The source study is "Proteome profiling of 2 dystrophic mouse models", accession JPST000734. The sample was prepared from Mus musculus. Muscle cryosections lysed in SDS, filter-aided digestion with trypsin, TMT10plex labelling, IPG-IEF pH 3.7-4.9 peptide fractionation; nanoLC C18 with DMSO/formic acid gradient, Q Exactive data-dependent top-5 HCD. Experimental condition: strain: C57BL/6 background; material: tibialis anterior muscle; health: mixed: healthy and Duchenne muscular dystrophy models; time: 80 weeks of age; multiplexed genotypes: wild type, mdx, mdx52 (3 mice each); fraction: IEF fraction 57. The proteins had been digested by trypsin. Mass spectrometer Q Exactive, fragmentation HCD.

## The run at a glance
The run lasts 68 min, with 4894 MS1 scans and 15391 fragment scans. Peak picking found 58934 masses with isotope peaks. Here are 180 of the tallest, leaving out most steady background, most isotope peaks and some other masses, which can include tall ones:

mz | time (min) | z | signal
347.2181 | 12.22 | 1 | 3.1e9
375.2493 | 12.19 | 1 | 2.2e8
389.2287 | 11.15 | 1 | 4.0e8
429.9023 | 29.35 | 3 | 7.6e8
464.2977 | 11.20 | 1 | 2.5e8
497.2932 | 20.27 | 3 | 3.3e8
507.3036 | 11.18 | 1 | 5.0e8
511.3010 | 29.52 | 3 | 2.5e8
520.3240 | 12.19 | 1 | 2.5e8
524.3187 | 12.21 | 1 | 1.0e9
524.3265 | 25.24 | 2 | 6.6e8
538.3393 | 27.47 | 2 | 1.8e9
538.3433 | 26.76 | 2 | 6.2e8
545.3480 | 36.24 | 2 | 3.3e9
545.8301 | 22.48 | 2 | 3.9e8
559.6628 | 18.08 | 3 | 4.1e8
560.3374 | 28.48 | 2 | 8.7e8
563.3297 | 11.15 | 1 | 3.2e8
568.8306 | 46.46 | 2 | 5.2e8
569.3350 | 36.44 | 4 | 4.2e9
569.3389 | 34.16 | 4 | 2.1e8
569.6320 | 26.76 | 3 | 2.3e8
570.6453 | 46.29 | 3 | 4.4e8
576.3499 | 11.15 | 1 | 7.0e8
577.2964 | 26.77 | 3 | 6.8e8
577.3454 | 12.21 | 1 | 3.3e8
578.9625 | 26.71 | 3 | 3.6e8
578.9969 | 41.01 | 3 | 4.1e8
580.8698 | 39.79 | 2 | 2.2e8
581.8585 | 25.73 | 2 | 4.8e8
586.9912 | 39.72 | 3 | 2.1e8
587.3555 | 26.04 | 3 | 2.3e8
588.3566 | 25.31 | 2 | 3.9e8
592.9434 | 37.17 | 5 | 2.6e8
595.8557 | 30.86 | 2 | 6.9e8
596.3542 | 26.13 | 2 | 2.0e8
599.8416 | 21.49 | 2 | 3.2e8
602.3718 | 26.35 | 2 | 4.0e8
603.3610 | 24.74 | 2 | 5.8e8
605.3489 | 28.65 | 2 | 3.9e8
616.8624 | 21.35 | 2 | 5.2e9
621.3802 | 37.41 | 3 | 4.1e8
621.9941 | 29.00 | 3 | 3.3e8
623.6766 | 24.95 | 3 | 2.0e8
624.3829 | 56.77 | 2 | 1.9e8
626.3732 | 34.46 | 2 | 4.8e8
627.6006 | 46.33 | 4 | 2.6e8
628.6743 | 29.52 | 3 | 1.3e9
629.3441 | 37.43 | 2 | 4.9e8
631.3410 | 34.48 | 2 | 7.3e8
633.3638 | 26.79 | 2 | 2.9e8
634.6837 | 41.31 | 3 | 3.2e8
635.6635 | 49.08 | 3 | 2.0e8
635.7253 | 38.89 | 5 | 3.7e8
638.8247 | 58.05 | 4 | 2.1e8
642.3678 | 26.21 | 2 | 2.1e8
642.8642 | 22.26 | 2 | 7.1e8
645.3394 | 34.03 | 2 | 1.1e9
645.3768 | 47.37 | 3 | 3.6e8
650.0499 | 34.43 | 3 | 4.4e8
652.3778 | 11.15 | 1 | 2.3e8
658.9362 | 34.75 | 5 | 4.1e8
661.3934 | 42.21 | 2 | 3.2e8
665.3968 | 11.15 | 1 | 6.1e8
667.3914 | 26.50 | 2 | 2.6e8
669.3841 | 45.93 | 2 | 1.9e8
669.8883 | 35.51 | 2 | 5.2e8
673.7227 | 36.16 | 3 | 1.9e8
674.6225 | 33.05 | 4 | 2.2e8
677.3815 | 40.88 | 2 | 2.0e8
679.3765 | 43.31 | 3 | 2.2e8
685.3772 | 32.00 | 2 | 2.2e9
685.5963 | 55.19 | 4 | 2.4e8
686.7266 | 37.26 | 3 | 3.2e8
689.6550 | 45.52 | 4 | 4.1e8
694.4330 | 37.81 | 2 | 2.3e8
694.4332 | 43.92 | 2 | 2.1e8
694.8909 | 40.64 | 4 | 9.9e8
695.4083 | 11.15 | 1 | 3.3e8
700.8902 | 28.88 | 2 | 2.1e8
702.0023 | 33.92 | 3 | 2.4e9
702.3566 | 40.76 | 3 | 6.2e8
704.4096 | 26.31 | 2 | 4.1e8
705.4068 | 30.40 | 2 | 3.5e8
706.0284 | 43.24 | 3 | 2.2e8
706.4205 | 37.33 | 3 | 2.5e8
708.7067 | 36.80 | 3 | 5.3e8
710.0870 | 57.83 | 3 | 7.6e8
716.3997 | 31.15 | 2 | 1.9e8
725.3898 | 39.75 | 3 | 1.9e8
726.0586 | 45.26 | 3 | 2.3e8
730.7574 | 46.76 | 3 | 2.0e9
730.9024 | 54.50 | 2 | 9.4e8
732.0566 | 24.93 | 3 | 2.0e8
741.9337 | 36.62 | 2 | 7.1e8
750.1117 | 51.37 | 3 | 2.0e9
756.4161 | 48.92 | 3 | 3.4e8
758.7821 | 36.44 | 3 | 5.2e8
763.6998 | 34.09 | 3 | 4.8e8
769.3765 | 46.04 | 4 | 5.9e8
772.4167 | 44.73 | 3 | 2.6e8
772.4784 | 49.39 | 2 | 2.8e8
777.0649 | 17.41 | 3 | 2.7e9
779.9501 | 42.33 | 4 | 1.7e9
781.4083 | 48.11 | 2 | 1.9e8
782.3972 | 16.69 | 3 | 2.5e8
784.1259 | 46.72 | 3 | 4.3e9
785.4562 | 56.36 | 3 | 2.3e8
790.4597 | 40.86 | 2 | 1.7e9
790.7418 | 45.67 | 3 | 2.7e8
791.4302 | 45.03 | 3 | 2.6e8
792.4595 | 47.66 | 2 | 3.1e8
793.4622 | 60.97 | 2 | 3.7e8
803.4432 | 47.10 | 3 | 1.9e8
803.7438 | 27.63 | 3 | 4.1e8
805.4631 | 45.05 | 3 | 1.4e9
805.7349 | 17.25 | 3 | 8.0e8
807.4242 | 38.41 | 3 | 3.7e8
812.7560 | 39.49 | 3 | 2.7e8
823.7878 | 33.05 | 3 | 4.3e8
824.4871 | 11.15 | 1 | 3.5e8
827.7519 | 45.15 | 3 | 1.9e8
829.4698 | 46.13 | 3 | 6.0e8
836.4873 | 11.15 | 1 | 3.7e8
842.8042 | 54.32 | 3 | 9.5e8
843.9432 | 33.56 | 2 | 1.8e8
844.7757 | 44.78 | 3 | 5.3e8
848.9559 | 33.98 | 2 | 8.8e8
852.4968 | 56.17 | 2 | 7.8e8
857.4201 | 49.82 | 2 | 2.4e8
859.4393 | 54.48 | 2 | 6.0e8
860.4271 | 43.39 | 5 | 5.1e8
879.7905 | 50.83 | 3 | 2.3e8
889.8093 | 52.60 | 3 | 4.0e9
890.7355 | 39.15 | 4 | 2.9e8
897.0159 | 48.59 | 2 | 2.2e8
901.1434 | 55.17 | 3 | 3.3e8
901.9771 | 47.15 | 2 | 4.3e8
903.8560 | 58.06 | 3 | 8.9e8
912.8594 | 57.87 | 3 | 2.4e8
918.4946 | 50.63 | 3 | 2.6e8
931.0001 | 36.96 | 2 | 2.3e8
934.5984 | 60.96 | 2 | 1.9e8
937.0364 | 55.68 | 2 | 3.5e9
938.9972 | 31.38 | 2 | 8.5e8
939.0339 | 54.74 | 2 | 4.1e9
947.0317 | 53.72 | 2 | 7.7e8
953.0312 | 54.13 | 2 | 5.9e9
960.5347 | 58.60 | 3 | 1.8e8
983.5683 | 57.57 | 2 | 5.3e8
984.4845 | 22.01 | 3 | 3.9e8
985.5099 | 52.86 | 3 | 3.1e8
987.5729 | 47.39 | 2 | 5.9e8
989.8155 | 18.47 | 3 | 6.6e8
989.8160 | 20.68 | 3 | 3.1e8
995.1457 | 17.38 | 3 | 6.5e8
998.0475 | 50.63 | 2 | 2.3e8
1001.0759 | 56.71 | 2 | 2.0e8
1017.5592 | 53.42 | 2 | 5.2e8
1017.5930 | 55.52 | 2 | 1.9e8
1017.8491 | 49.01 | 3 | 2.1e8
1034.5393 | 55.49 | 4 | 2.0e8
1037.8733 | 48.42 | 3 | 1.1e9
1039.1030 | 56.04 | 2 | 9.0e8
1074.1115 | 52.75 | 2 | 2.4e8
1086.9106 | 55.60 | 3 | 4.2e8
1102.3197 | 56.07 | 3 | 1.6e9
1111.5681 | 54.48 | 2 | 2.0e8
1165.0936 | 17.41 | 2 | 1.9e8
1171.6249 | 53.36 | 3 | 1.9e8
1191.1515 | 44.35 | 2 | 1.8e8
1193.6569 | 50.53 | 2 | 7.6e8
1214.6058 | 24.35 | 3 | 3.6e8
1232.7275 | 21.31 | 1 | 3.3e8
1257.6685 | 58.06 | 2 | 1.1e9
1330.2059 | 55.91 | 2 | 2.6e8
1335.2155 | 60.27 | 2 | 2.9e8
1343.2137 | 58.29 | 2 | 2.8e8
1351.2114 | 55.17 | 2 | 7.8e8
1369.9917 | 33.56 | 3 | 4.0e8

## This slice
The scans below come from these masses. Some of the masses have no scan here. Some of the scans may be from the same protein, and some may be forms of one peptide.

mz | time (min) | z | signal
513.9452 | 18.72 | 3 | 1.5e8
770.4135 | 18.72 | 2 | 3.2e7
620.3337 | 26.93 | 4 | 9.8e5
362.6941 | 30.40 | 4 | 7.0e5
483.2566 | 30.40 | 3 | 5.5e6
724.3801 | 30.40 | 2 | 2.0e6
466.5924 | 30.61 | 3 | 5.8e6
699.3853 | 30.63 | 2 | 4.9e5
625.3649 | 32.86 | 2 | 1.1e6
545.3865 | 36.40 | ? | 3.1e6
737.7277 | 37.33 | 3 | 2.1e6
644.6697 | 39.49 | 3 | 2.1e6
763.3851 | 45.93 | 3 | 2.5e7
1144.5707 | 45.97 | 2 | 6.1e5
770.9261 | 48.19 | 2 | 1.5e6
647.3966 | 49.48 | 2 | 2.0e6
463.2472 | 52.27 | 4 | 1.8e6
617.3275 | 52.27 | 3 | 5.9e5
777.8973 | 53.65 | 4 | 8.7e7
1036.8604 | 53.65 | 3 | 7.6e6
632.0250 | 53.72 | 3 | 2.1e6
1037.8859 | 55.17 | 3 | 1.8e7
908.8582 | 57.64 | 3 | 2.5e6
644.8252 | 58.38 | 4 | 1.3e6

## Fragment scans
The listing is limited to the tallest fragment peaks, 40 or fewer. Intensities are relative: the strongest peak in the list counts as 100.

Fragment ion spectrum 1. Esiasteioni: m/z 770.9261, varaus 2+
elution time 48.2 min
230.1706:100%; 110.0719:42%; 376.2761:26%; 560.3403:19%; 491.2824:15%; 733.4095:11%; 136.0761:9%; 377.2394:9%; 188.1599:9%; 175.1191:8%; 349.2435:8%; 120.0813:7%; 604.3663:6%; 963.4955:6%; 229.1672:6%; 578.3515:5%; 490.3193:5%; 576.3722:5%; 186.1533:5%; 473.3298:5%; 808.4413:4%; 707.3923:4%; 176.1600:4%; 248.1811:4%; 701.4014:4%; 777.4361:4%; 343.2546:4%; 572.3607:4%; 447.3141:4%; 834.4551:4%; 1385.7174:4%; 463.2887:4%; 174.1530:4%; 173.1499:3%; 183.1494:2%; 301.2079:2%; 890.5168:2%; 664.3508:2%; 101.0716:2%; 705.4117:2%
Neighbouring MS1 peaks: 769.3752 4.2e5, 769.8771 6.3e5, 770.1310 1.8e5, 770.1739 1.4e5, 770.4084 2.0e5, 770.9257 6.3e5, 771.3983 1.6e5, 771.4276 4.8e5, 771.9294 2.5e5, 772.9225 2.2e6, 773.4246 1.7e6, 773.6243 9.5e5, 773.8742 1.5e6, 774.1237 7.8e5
Interpretation: (+229.16)-FNLETEW(+15.99)K(+229.16)
Confidence: 0.90
Protein: Dynamin-like GTPase OPA1, mitochondrial (Opa1, P58281)
Fragment ions: immonium F at 120.0813, cleaved tag at 230.1706, a1 at 349.2435, y1 at 376.2761, b1 at 377.2394, a2 at 463.2887, b2 at 491.2824, y2-H2O at 560.3403, a3 at 576.3722, y2 at 578.3515, b3 at 604.3663, a4 at 705.4117, y3 at 707.3923, b4 at 733.4095, y4 at 808.4413, b5 at 834.4551, b6 at 963.4955

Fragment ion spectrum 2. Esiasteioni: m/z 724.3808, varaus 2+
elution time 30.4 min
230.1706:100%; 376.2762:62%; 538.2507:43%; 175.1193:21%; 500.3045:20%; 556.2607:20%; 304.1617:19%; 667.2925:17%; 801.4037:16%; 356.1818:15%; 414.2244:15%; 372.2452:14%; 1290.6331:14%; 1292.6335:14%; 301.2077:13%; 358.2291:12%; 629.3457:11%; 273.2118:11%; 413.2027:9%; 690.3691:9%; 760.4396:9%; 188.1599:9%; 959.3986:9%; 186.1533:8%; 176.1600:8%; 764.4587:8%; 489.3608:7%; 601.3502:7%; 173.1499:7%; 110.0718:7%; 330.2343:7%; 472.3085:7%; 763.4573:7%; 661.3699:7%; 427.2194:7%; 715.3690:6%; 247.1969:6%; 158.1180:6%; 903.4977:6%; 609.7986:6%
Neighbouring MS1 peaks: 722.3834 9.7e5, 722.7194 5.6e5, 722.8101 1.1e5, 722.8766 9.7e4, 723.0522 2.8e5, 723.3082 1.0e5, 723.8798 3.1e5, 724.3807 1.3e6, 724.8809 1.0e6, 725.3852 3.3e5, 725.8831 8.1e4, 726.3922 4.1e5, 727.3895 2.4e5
Interpretation: (+229.16)-AAQEEYIK(+229.16) plus a calcium ion in place of two protons (+37.947 Da), site not determined
Confidence: 0.90
Protein: Fructose-bisphosphate aldolase A (Aldoa, P05064)
Fragment ions: cleaved tag at 230.1706, a1 at 273.2118, b1 at 301.2077, b2 at 372.2452, y1 at 376.2762, a3 at 472.3085, y2 at 489.3608, b3 at 500.3045, a4 at 601.3502, b4 at 629.3457, prec-H2O 2+ at 715.3690, y4-H2O at 801.4037, b6 at 959.3986

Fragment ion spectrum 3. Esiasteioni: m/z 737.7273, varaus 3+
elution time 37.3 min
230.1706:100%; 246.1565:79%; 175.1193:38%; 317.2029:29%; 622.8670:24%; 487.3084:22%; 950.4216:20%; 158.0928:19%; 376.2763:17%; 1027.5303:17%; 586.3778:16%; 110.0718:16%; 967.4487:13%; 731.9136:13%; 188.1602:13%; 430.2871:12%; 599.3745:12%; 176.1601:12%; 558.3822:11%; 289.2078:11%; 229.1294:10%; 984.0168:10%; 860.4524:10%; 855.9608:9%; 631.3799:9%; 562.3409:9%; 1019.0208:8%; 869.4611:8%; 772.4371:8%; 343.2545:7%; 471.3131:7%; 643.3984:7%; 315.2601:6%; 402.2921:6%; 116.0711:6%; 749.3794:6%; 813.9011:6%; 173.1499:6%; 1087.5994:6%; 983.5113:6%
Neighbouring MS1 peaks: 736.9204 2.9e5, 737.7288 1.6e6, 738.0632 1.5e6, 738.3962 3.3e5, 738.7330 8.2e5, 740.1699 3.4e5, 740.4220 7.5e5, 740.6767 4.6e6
Interpretation: (+229.16)-SLGVGEK(+229.16)DW(+31.99)TSSVEAR
Confidence: 0.90
Protein: 182 kDa tankyrase-1-binding protein (Tnks1bp1, P58871)
Fragment ions: y1-NH3 at 158.0928, y1 at 175.1193, y2-NH3 at 229.1294, cleaved tag at 230.1706, y2 at 246.1565, a1 at 289.2078, b1 at 317.2029, a2 at 402.2921, b2 at 430.2871, b3 at 487.3084, a4 at 558.3822, b4 at 586.3778, b8 2+ at 622.8670, b5 at 643.3984, y7 at 749.3794, b6 at 772.4371, b12-H2O 2+ at 860.4524, b12 2+ at 869.4611, y8-NH3 at 950.4216, y8 at 967.4487, b14 2+ at 983.5113, b14 2+ iso1 at 984.0168

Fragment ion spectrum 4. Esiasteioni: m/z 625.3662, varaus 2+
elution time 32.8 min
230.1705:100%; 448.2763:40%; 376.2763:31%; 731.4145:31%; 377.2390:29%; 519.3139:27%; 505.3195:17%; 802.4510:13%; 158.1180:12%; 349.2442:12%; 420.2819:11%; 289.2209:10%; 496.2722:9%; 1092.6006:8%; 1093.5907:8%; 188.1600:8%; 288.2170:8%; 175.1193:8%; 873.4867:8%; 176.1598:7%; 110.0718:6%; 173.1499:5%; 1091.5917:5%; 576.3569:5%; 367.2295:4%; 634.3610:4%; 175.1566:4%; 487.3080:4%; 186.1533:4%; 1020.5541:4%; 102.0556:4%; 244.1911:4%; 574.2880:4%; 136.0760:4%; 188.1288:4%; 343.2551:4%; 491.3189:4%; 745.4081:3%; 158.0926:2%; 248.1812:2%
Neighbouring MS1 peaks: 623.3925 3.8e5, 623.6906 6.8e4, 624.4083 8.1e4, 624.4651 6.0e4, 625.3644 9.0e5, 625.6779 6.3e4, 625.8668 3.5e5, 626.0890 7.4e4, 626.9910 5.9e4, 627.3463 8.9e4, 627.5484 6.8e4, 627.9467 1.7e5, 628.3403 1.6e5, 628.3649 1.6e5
Interpretation: (+229.16)-FAAPEEK(+229.16)
Confidence: 0.99
Protein: TELO2-interacting protein 2 (Tti2, Q8BGV4)
Fragment ions: immonium E at 102.0556, cleaved tag at 230.1705, a1 at 349.2442, y1 at 376.2763, b1 at 377.2390, a2 at 420.2819, b2 at 448.2763, y2-H2O at 487.3080, a3 at 491.3189, y2 at 505.3195, b3 at 519.3139, y3 at 634.3610, y4 at 731.4145, b5 at 745.4081, y5 at 802.4510, y6 at 873.4867

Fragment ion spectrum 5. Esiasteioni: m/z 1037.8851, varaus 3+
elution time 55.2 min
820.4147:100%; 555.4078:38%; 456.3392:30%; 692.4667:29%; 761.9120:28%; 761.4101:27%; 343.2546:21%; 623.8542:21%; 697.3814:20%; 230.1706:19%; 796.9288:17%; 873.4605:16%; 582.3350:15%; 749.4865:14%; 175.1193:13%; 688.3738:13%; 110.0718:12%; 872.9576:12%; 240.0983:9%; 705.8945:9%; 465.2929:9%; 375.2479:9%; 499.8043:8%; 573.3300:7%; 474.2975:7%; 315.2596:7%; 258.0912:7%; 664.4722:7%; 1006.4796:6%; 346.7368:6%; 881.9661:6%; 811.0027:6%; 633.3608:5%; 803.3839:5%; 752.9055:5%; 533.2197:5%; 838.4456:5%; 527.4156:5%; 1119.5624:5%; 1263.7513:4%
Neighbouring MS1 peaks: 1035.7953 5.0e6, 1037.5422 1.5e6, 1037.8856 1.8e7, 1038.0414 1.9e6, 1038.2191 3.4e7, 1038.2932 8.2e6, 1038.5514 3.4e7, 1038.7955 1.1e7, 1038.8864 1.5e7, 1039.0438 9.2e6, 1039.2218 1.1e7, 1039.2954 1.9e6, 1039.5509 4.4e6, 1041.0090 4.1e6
Interpretation: (+229.16)-LLVHGPTSETEQATSVLLADPC(+57.02)FQLR
Confidence: 0.99
Protein: E3 ubiquitin-protein ligase RNF123 (Rnf123, Q5XPI3)
Fragment ions: immonium H at 110.0718, y1 at 175.1193, cleaved tag at 230.1706, PC(+57.02) internal at 258.0912, a1 at 315.2596, b1 at 343.2546, b4 2+ at 346.7368, b5 2+ at 375.2479, b2 at 456.3392, b7-H2O 2+ at 465.2929, b7 2+ at 474.2975, a3 at 527.4156, PC(+57.02)FQ internal at 533.2197, b3 at 555.4078, b9-H2O 2+ at 573.3300, b9 2+ at 582.3350, b10-H2O 2+ at 623.8542, a4 at 664.4722, b11-H2O 2+ at 688.3738, b4 at 692.4667, b11 2+ at 697.3814, b5 at 749.4865, b12 2+ at 761.4101, b12 2+ iso1 at 761.9120, b13 2+ at 796.9288, y6-NH3 at 803.3839, y6 at 820.4147, b14-H2O 2+ at 838.4456, b15-H2O 2+ at 881.9661, y8 at 1006.4796, y9 at 1119.5624

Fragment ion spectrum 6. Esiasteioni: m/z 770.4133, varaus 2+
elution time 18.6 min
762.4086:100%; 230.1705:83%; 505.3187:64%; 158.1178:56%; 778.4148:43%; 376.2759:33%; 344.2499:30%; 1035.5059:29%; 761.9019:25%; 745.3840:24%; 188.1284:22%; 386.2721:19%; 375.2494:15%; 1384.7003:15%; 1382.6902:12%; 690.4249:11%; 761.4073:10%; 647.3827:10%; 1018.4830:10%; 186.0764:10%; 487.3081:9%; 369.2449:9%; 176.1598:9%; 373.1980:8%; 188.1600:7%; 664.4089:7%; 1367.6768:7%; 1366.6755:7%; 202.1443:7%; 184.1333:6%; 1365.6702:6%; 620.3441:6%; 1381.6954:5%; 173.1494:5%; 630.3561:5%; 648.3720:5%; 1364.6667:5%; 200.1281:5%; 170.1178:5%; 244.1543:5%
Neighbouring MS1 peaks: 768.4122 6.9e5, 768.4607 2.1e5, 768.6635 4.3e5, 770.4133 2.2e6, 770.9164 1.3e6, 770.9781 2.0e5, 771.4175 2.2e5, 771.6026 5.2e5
Interpretation: (+229.16)-RFNDGTDEK(+229.16)
Confidence: 0.99
Protein: ATP synthase F(1) complex subunit alpha, mitochondrial (Atp5f1a, Q03265)
Fragment ions: cleaved tag at 230.1705, b4-NH3 2+ at 373.1980, y1 at 376.2759, b1 at 386.2721, y2-H2O at 487.3081, y2 at 505.3187, y3 at 620.3441, b3-NH3 at 630.3561, b3 at 647.3827, b4-NH3 at 745.3840, prec-H2O 2+ at 761.4073, prec-NH3 2+ at 761.9019, b4 at 762.4086, y5 at 778.4148, b7-NH3 at 1018.4830, b7 at 1035.5059

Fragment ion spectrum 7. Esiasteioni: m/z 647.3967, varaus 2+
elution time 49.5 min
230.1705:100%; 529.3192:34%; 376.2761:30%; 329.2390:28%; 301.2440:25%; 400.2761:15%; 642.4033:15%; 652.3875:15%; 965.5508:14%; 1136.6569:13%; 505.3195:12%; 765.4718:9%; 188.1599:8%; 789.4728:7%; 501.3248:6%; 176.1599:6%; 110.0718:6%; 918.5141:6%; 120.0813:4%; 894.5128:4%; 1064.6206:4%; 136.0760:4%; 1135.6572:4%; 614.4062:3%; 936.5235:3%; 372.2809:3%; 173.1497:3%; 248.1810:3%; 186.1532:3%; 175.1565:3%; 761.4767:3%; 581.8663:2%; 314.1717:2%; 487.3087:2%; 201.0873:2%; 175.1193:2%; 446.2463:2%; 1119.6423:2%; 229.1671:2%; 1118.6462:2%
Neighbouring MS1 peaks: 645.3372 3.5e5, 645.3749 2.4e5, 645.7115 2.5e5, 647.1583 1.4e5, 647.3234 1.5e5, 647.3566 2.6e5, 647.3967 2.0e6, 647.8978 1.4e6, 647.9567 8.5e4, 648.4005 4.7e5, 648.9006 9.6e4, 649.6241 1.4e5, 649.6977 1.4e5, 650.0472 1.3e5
Interpretation: (+229.16)-VAELFEK(+229.16)
Confidence: 0.99
Protein: Sorting nexin-5 (Snx5, Q9D8U8)
Fragment ions: immonium F at 120.0813, AE internal at 201.0873, cleaved tag at 230.1705, a1 at 301.2440, AEL internal at 314.1717, b1 at 329.2390, a2 at 372.2809, y1 at 376.2761, b2 at 400.2761, y2-H2O at 487.3087, a3 at 501.3248, y2 at 505.3195, b3 at 529.3192, a4 at 614.4062, b4 at 642.4033, y3 at 652.3875, a5 at 761.4767, y4 at 765.4718, b5 at 789.4728, y5 at 894.5128, b6 at 918.5141, y6 at 965.5508

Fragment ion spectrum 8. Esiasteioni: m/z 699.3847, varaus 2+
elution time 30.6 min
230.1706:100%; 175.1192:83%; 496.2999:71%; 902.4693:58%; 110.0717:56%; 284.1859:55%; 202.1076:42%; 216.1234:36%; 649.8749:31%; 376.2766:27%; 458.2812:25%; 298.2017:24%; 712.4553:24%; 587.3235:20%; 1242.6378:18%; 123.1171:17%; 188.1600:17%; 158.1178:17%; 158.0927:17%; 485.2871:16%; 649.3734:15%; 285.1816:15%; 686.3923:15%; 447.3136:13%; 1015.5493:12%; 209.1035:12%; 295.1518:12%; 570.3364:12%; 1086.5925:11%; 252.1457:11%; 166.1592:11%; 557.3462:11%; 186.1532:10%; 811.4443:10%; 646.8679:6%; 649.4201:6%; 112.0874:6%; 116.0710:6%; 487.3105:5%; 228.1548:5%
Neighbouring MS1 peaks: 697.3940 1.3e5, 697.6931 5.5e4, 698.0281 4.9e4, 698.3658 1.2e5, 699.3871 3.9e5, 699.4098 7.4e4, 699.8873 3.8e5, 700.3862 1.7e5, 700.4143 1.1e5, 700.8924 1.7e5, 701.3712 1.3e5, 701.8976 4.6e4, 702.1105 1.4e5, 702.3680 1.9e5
Interpretation: (+229.16)-K(+100.02)ELSDIAHR
Confidence: 0.90
Protein: Fructose-bisphosphate aldolase A (Aldoa, P05064)
Fragment ions: immonium H at 110.0717, immonium R-NH3 at 112.0874, y1-NH3 at 158.0927, y1 at 175.1192, cleaved tag at 230.1706, y2-NH3 at 295.1518, b1 at 458.2812, y4 at 496.2999, b2 at 587.3235, y7 at 811.4443, b5 at 902.4693, b6 at 1015.5493, b7 at 1086.5925

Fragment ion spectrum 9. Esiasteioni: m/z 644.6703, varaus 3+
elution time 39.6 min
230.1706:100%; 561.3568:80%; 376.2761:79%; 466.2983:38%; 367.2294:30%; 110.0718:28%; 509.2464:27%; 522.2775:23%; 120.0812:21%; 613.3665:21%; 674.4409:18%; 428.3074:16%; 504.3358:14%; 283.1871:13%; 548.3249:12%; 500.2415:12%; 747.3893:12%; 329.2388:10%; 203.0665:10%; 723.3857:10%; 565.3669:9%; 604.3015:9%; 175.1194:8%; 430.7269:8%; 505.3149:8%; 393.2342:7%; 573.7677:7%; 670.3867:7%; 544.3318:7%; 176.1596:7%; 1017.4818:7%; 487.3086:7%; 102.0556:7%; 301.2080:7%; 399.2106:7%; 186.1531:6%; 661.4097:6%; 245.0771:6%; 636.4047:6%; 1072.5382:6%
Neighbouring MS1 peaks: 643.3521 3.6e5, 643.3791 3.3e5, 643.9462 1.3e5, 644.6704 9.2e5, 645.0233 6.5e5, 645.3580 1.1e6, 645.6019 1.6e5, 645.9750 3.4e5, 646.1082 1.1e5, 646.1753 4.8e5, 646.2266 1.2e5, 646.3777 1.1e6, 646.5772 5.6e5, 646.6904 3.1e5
Interpretation: (+229.16)-YEPQLPDHW(+31.99)EK(+229.16)
Confidence: 0.90
Protein: Laminin subunit beta-1 (Lamb1, P02469)
Fragment ions: immonium E at 102.0556, immonium H at 110.0718, cleaved tag at 230.1706, y1 at 376.2761, b1 at 393.2342, y4 2+ at 430.7269, y2-H2O at 487.3086, y2 at 505.3149, b2 at 522.2775, y3 at 723.3857, b4 at 747.3893, b7 at 1072.5382

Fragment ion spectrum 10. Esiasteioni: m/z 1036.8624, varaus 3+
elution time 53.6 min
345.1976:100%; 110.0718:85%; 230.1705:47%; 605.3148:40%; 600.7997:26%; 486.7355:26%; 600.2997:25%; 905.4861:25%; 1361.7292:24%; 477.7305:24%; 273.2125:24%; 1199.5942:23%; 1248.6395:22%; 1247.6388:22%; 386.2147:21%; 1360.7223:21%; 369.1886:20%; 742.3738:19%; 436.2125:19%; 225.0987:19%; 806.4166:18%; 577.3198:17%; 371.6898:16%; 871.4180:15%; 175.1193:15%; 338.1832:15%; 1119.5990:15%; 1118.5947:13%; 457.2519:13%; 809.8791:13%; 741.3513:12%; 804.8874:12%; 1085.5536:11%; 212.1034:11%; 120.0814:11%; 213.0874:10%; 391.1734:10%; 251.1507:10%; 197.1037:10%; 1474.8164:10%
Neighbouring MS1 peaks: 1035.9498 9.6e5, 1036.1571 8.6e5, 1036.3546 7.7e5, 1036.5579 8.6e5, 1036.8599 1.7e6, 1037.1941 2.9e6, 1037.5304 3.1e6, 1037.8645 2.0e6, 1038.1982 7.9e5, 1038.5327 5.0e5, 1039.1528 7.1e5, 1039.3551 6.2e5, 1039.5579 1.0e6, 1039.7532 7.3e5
Interpretation: (+229.16)-DPYHETLNPDSHLIENVVTTFAPNR
Confidence: 0.99
Protein: Laminin subunit beta-1 (Lamb1, P02469)
Fragment ions: immonium H at 110.0718, immonium F at 120.0814, y1 at 175.1193, SH-CO internal at 197.1037, NP internal at 212.1034, PD internal at 213.0874, SH internal at 225.0987, cleaved tag at 230.1705, HL internal at 251.1507, SHL internal at 338.1832, b1 at 345.1976, y3-NH3 at 369.1886, b4 2+ at 371.6898, y3 at 386.2147, b5 2+ at 436.2125, y4 at 457.2519, b6-H2O 2+ at 477.7305, b6 2+ at 486.7355, a3 at 577.3198, b8 2+ at 600.2997, b8 2+ iso1 at 600.7997, b3 at 605.3148, b4 at 742.3738, y7 at 806.4166, b12-NH3 2+ at 809.8791, b5 at 871.4180, y8 at 905.4861, b7 at 1085.5536, y10 at 1118.5947, y10 iso1 at 1119.5990, b8 at 1199.5942, y11 at 1247.6388, y11 iso1 at 1248.6395, y12 at 1360.7223, y12 iso1 at 1361.7292

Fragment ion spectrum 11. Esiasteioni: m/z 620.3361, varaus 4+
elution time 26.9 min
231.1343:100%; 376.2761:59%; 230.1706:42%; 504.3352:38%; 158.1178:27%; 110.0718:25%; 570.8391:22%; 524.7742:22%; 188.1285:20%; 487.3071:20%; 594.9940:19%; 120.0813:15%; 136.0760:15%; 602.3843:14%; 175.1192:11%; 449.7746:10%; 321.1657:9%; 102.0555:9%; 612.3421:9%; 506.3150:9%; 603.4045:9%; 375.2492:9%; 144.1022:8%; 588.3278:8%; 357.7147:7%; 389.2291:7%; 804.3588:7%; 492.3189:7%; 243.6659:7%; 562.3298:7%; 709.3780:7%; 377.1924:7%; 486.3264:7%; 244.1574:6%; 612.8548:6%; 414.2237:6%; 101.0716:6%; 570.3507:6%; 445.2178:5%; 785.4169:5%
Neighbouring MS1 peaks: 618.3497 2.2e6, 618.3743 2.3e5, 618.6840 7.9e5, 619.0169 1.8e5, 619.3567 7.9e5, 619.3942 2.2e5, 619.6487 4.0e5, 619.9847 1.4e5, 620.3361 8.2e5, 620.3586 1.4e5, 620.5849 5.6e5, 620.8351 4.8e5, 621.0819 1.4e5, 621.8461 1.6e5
Interpretation: (+229.16)-RRGDALIEM(+15.99)ESEQDVQK(+229.16)
Confidence: 0.90
Protein: G-rich sequence factor 1 (Grsf1, Q8C5Q4)
Fragment ions: immonium Q at 101.0716, immonium E at 102.0555, cleaved tag at 230.1706, y2-NH3 2+ at 244.1574, b4 2+ at 357.7147, y1 at 376.2761, b6 2+ at 449.7746, y2-H2O at 486.3264, y2-NH3 at 487.3071, y2 at 504.3352, b7 2+ at 506.3150, b8-NH3 2+ at 562.3298, b8 2+ at 570.8391, y3 at 603.4045

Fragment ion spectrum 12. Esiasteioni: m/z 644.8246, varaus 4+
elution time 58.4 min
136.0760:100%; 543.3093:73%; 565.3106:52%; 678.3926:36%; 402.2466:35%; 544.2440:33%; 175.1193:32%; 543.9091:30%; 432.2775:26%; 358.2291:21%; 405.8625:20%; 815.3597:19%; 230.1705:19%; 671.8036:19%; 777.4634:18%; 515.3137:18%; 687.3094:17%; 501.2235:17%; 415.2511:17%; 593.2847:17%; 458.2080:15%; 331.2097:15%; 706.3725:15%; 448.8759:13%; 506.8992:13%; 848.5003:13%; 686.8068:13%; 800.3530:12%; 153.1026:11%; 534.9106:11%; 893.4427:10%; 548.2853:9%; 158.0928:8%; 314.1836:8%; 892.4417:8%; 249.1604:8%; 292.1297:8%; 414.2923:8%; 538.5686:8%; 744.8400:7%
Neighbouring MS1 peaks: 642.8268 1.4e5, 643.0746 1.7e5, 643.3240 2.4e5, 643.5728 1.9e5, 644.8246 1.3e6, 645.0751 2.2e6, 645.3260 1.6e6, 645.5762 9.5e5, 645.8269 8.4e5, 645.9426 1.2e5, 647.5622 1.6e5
Interpretation: (+229.16)-QGQYSPMAIEEQVAVIYAGVR with a calcium ion in place of two protons (+37.947 Da); the site is not settled
Confidence: 0.90
Protein: ATP synthase F(1) complex subunit alpha, mitochondrial (Atp5f1a, Q03265)
Fragment ions: immonium Y at 136.0760, y1-NH3 at 158.0928, y1 at 175.1193, cleaved tag at 230.1705, QY internal at 292.1297, y3-NH3 at 314.1836, y3 at 331.2097, b1 at 358.2291, y4 at 402.2466, b2 at 415.2511, a3 at 515.3137, b3 at 543.3093, y5-NH3 at 548.2853, y5 at 565.3106, y6 at 678.3926, b4 at 706.3725, y7 at 777.4634, y8 at 848.5003, y16 2+ at 892.4417

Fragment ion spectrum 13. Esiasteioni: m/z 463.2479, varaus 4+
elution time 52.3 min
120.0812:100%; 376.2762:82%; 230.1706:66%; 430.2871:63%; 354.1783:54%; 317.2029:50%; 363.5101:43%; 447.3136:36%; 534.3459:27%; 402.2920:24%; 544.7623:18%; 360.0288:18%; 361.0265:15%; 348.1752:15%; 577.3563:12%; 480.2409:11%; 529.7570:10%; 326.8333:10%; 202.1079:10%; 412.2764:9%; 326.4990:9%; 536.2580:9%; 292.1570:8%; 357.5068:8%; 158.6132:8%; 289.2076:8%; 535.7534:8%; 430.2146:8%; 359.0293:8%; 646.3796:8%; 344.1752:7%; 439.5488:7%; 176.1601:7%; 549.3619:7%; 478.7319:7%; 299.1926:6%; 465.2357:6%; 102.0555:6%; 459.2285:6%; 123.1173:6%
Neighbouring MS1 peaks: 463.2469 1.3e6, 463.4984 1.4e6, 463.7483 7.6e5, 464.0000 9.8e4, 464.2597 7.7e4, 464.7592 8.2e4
Interpretation: (+229.16)-SLFSSIGEVESAK(+229.16) plus a potassium ion in place of a proton (+37.956 Da), site not determined
Confidence: 0.90
Protein: ELAV-like protein 1 (Elavl1, P70372)
Fragment ions: immonium E at 102.0555, immonium F at 120.0812, cleaved tag at 230.1706, a1 at 289.2076, b1 at 317.2029, y1 at 376.2762, a2 at 402.2920, b2-H2O at 412.2764, b2 at 430.2871, y2 at 447.3136, y6 2+ at 465.2357, y3 at 534.3459, a3 at 549.3619, b3 at 577.3563, b4-H2O at 646.3796

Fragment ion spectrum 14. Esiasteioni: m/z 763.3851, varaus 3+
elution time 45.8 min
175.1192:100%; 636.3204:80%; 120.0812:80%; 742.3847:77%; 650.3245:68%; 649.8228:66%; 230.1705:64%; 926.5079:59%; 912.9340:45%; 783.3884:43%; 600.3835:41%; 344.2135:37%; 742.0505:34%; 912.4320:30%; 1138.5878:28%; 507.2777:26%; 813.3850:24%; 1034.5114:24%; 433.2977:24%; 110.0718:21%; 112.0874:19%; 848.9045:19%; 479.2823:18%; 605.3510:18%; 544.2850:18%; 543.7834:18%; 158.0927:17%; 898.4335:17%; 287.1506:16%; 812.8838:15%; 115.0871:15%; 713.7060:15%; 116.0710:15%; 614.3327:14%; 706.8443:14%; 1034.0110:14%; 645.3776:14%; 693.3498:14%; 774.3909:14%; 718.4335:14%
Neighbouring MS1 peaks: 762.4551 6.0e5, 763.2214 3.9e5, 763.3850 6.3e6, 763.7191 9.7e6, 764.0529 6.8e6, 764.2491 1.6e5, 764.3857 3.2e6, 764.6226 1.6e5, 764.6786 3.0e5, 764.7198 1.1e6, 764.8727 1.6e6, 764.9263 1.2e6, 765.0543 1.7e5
Interpretation: (+229.16)-NYEFFRPDNM(+15.99)EAQLIR
Confidence: 0.99
Protein: 6-phosphofructo-2-kinase/fructose-2,6-bisphosphatase 1 (Pfkfb1, P70266)
Fragment ions: immonium R-NH3 at 112.0874, immonium F at 120.0812, y1-NH3 at 158.0927, y1 at 175.1192, cleaved tag at 230.1705, b1 at 344.2135, a2 at 479.2823, b2 at 507.2777, b6 2+ at 543.7834, b6 2+ iso1 at 544.2850, y5 at 600.3835, b3 at 636.3204, b8 2+ at 649.8228, b8 2+ iso1 at 650.3245, b9 2+ at 706.8443, prec-CH4SO 3+ at 742.0505, prec-CH4SO 3+ iso1 at 742.3847, b4 at 783.3884, y8-CH4SO at 926.5079, y10-CH4SO at 1138.5878

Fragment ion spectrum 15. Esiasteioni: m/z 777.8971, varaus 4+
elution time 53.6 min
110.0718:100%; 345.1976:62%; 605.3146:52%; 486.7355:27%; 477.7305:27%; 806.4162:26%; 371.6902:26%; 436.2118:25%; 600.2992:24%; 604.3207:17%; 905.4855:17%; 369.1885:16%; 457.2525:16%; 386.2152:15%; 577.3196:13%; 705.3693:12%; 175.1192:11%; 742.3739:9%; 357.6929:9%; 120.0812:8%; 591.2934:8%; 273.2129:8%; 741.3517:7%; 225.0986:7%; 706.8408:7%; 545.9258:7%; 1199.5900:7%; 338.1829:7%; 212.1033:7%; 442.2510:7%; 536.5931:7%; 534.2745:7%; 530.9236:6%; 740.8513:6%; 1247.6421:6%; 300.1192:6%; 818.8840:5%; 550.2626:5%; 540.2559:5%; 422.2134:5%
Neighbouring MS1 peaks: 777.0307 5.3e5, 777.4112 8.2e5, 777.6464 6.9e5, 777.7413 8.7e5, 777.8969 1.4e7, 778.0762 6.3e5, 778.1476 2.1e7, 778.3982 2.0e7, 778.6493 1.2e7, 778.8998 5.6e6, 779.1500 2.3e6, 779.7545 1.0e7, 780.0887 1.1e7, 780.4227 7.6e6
Same neutral mass as scan 10, at another charge and at about the same time. Shared peaks include that scan's b8, b8 2+, y1, y3, y4, y7, y8 and y11.
Interpretation: (+229.16)-DPYHETLNPDSHLIENVVTTFAPNR
Confidence: 0.99
Protein: Laminin subunit beta-1 (Lamb1, P02469)
Fragment ions: immonium H at 110.0718, immonium F at 120.0812, y1 at 175.1192, NP internal at 212.1033, SH internal at 225.0986, PDS internal at 300.1192, SHL internal at 338.1829, b1 at 345.1976, y3-NH3 at 369.1885, b4 2+ at 371.6902, y3 at 386.2152, b5 2+ at 436.2118, b2 at 442.2510, y4 at 457.2525, b6-H2O 2+ at 477.7305, b6 2+ at 486.7355, b7-H2O 2+ at 534.2745, b12 3+ at 545.9258, PDSHL internal at 550.2626, a3 at 577.3196, b8-H2O 2+ at 591.2934, b8 2+ at 600.2992, y5 at 604.3207, b3 at 605.3146, y6 at 705.3693, b11-H2O 2+ at 740.8513, b11-H2O 2+ iso1 at 741.3517, b4 at 742.3739, y7 at 806.4162, y8 at 905.4855, b8 at 1199.5900, y11 at 1247.6421

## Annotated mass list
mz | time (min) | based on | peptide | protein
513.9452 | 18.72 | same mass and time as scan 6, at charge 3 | (+229.16)-RFNDGTDEK(+229.16) | Atp5f1a
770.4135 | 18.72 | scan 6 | (+229.16)-RFNDGTDEK(+229.16) | Atp5f1a
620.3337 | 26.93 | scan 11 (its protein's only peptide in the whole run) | (+229.16)-RRGDALIEM(+15.99)ESEQDVQK(+229.16) | Grsf1 (rests on one peptide)
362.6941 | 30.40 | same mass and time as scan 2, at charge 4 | (+229.16)-AAQEEYIK(+229.16) and a calcium ion in place of two protons (+37.947 Da), position not fixed by the fragments | Aldoa
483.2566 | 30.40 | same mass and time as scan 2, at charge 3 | (+229.16)-AAQEEYIK(+229.16) + a calcium ion in place of two protons (+37.947 Da) (site open) | Aldoa
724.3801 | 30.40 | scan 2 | (+229.16)-AAQEEYIK(+229.16) and a calcium ion in place of two protons (+37.947 Da), position not fixed by the fragments | Aldoa
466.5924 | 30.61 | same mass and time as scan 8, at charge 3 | (+229.16)-K(+100.02)ELSDIAHR | Aldoa
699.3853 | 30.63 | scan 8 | (+229.16)-K(+100.02)ELSDIAHR | Aldoa
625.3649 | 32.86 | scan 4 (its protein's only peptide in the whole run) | (+229.16)-FAAPEEK(+229.16) | Tti2 (rests on one peptide)
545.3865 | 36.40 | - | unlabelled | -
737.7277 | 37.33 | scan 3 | (+229.16)-SLGVGEK(+229.16)DW(+31.99)TSSVEAR | Tnks1bp1
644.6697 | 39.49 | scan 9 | (+229.16)-YEPQLPDHW(+31.99)EK(+229.16) | Lamb1
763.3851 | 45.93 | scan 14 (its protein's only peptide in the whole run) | (+229.16)-NYEFFRPDNM(+15.99)EAQLIR | Pfkfb1 (rests on one peptide)
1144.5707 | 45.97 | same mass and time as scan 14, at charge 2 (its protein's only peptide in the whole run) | (+229.16)-NYEFFRPDNM(+15.99)EAQLIR | Pfkfb1 (rests on one peptide)
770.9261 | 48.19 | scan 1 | (+229.16)-FNLETEW(+15.99)K(+229.16) | Opa1
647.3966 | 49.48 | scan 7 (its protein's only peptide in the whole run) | (+229.16)-VAELFEK(+229.16) | Snx5 (rests on one peptide)
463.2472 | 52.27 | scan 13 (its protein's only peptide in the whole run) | (+229.16)-SLFSSIGEVESAK(+229.16) plus a potassium ion in place of a proton (+37.956 Da), site not determined | Elavl1 (rests on one peptide)
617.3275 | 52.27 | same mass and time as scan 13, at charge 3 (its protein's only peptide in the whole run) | (+229.16)-SLFSSIGEVESAK(+229.16) + a potassium ion in place of a proton (+37.956 Da) (site open) | Elavl1 (rests on one peptide)
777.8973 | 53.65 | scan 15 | (+229.16)-DPYHETLNPDSHLIENVVTTFAPNR | Lamb1
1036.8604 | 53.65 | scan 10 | (+229.16)-DPYHETLNPDSHLIENVVTTFAPNR | Lamb1
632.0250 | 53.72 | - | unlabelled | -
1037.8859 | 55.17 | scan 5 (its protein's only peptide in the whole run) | (+229.16)-LLVHGPTSETEQATSVLLADPC(+57.02)FQLR | Rnf123 (rests on one peptide)
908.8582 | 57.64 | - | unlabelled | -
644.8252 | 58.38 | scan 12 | (+229.16)-QGQYSPMAIEEQVAVIYAGVR and a calcium ion in place of two protons (+37.947 Da), position not fixed by the fragments | Atp5f1a

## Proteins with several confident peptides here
- Scans 2 and 8: 2 peptides of Fructose-bisphosphate aldolase A (Aldoa, P05064). These scans cover residues 14-22 and 323-330 of its 364 residues.
- Scans 6 and 12: 2 peptides of ATP synthase F(1) complex subunit alpha, mitochondrial (Atp5f1a, Q03265). These scans cover residues 231-239 and 473-493 of its 553 residues.
- Scans 9, 10 and 15: 2 peptides of Laminin subunit beta-1 (Lamb1, P02469). These scans cover residues 83-107 and 616-626 of its 1786 residues.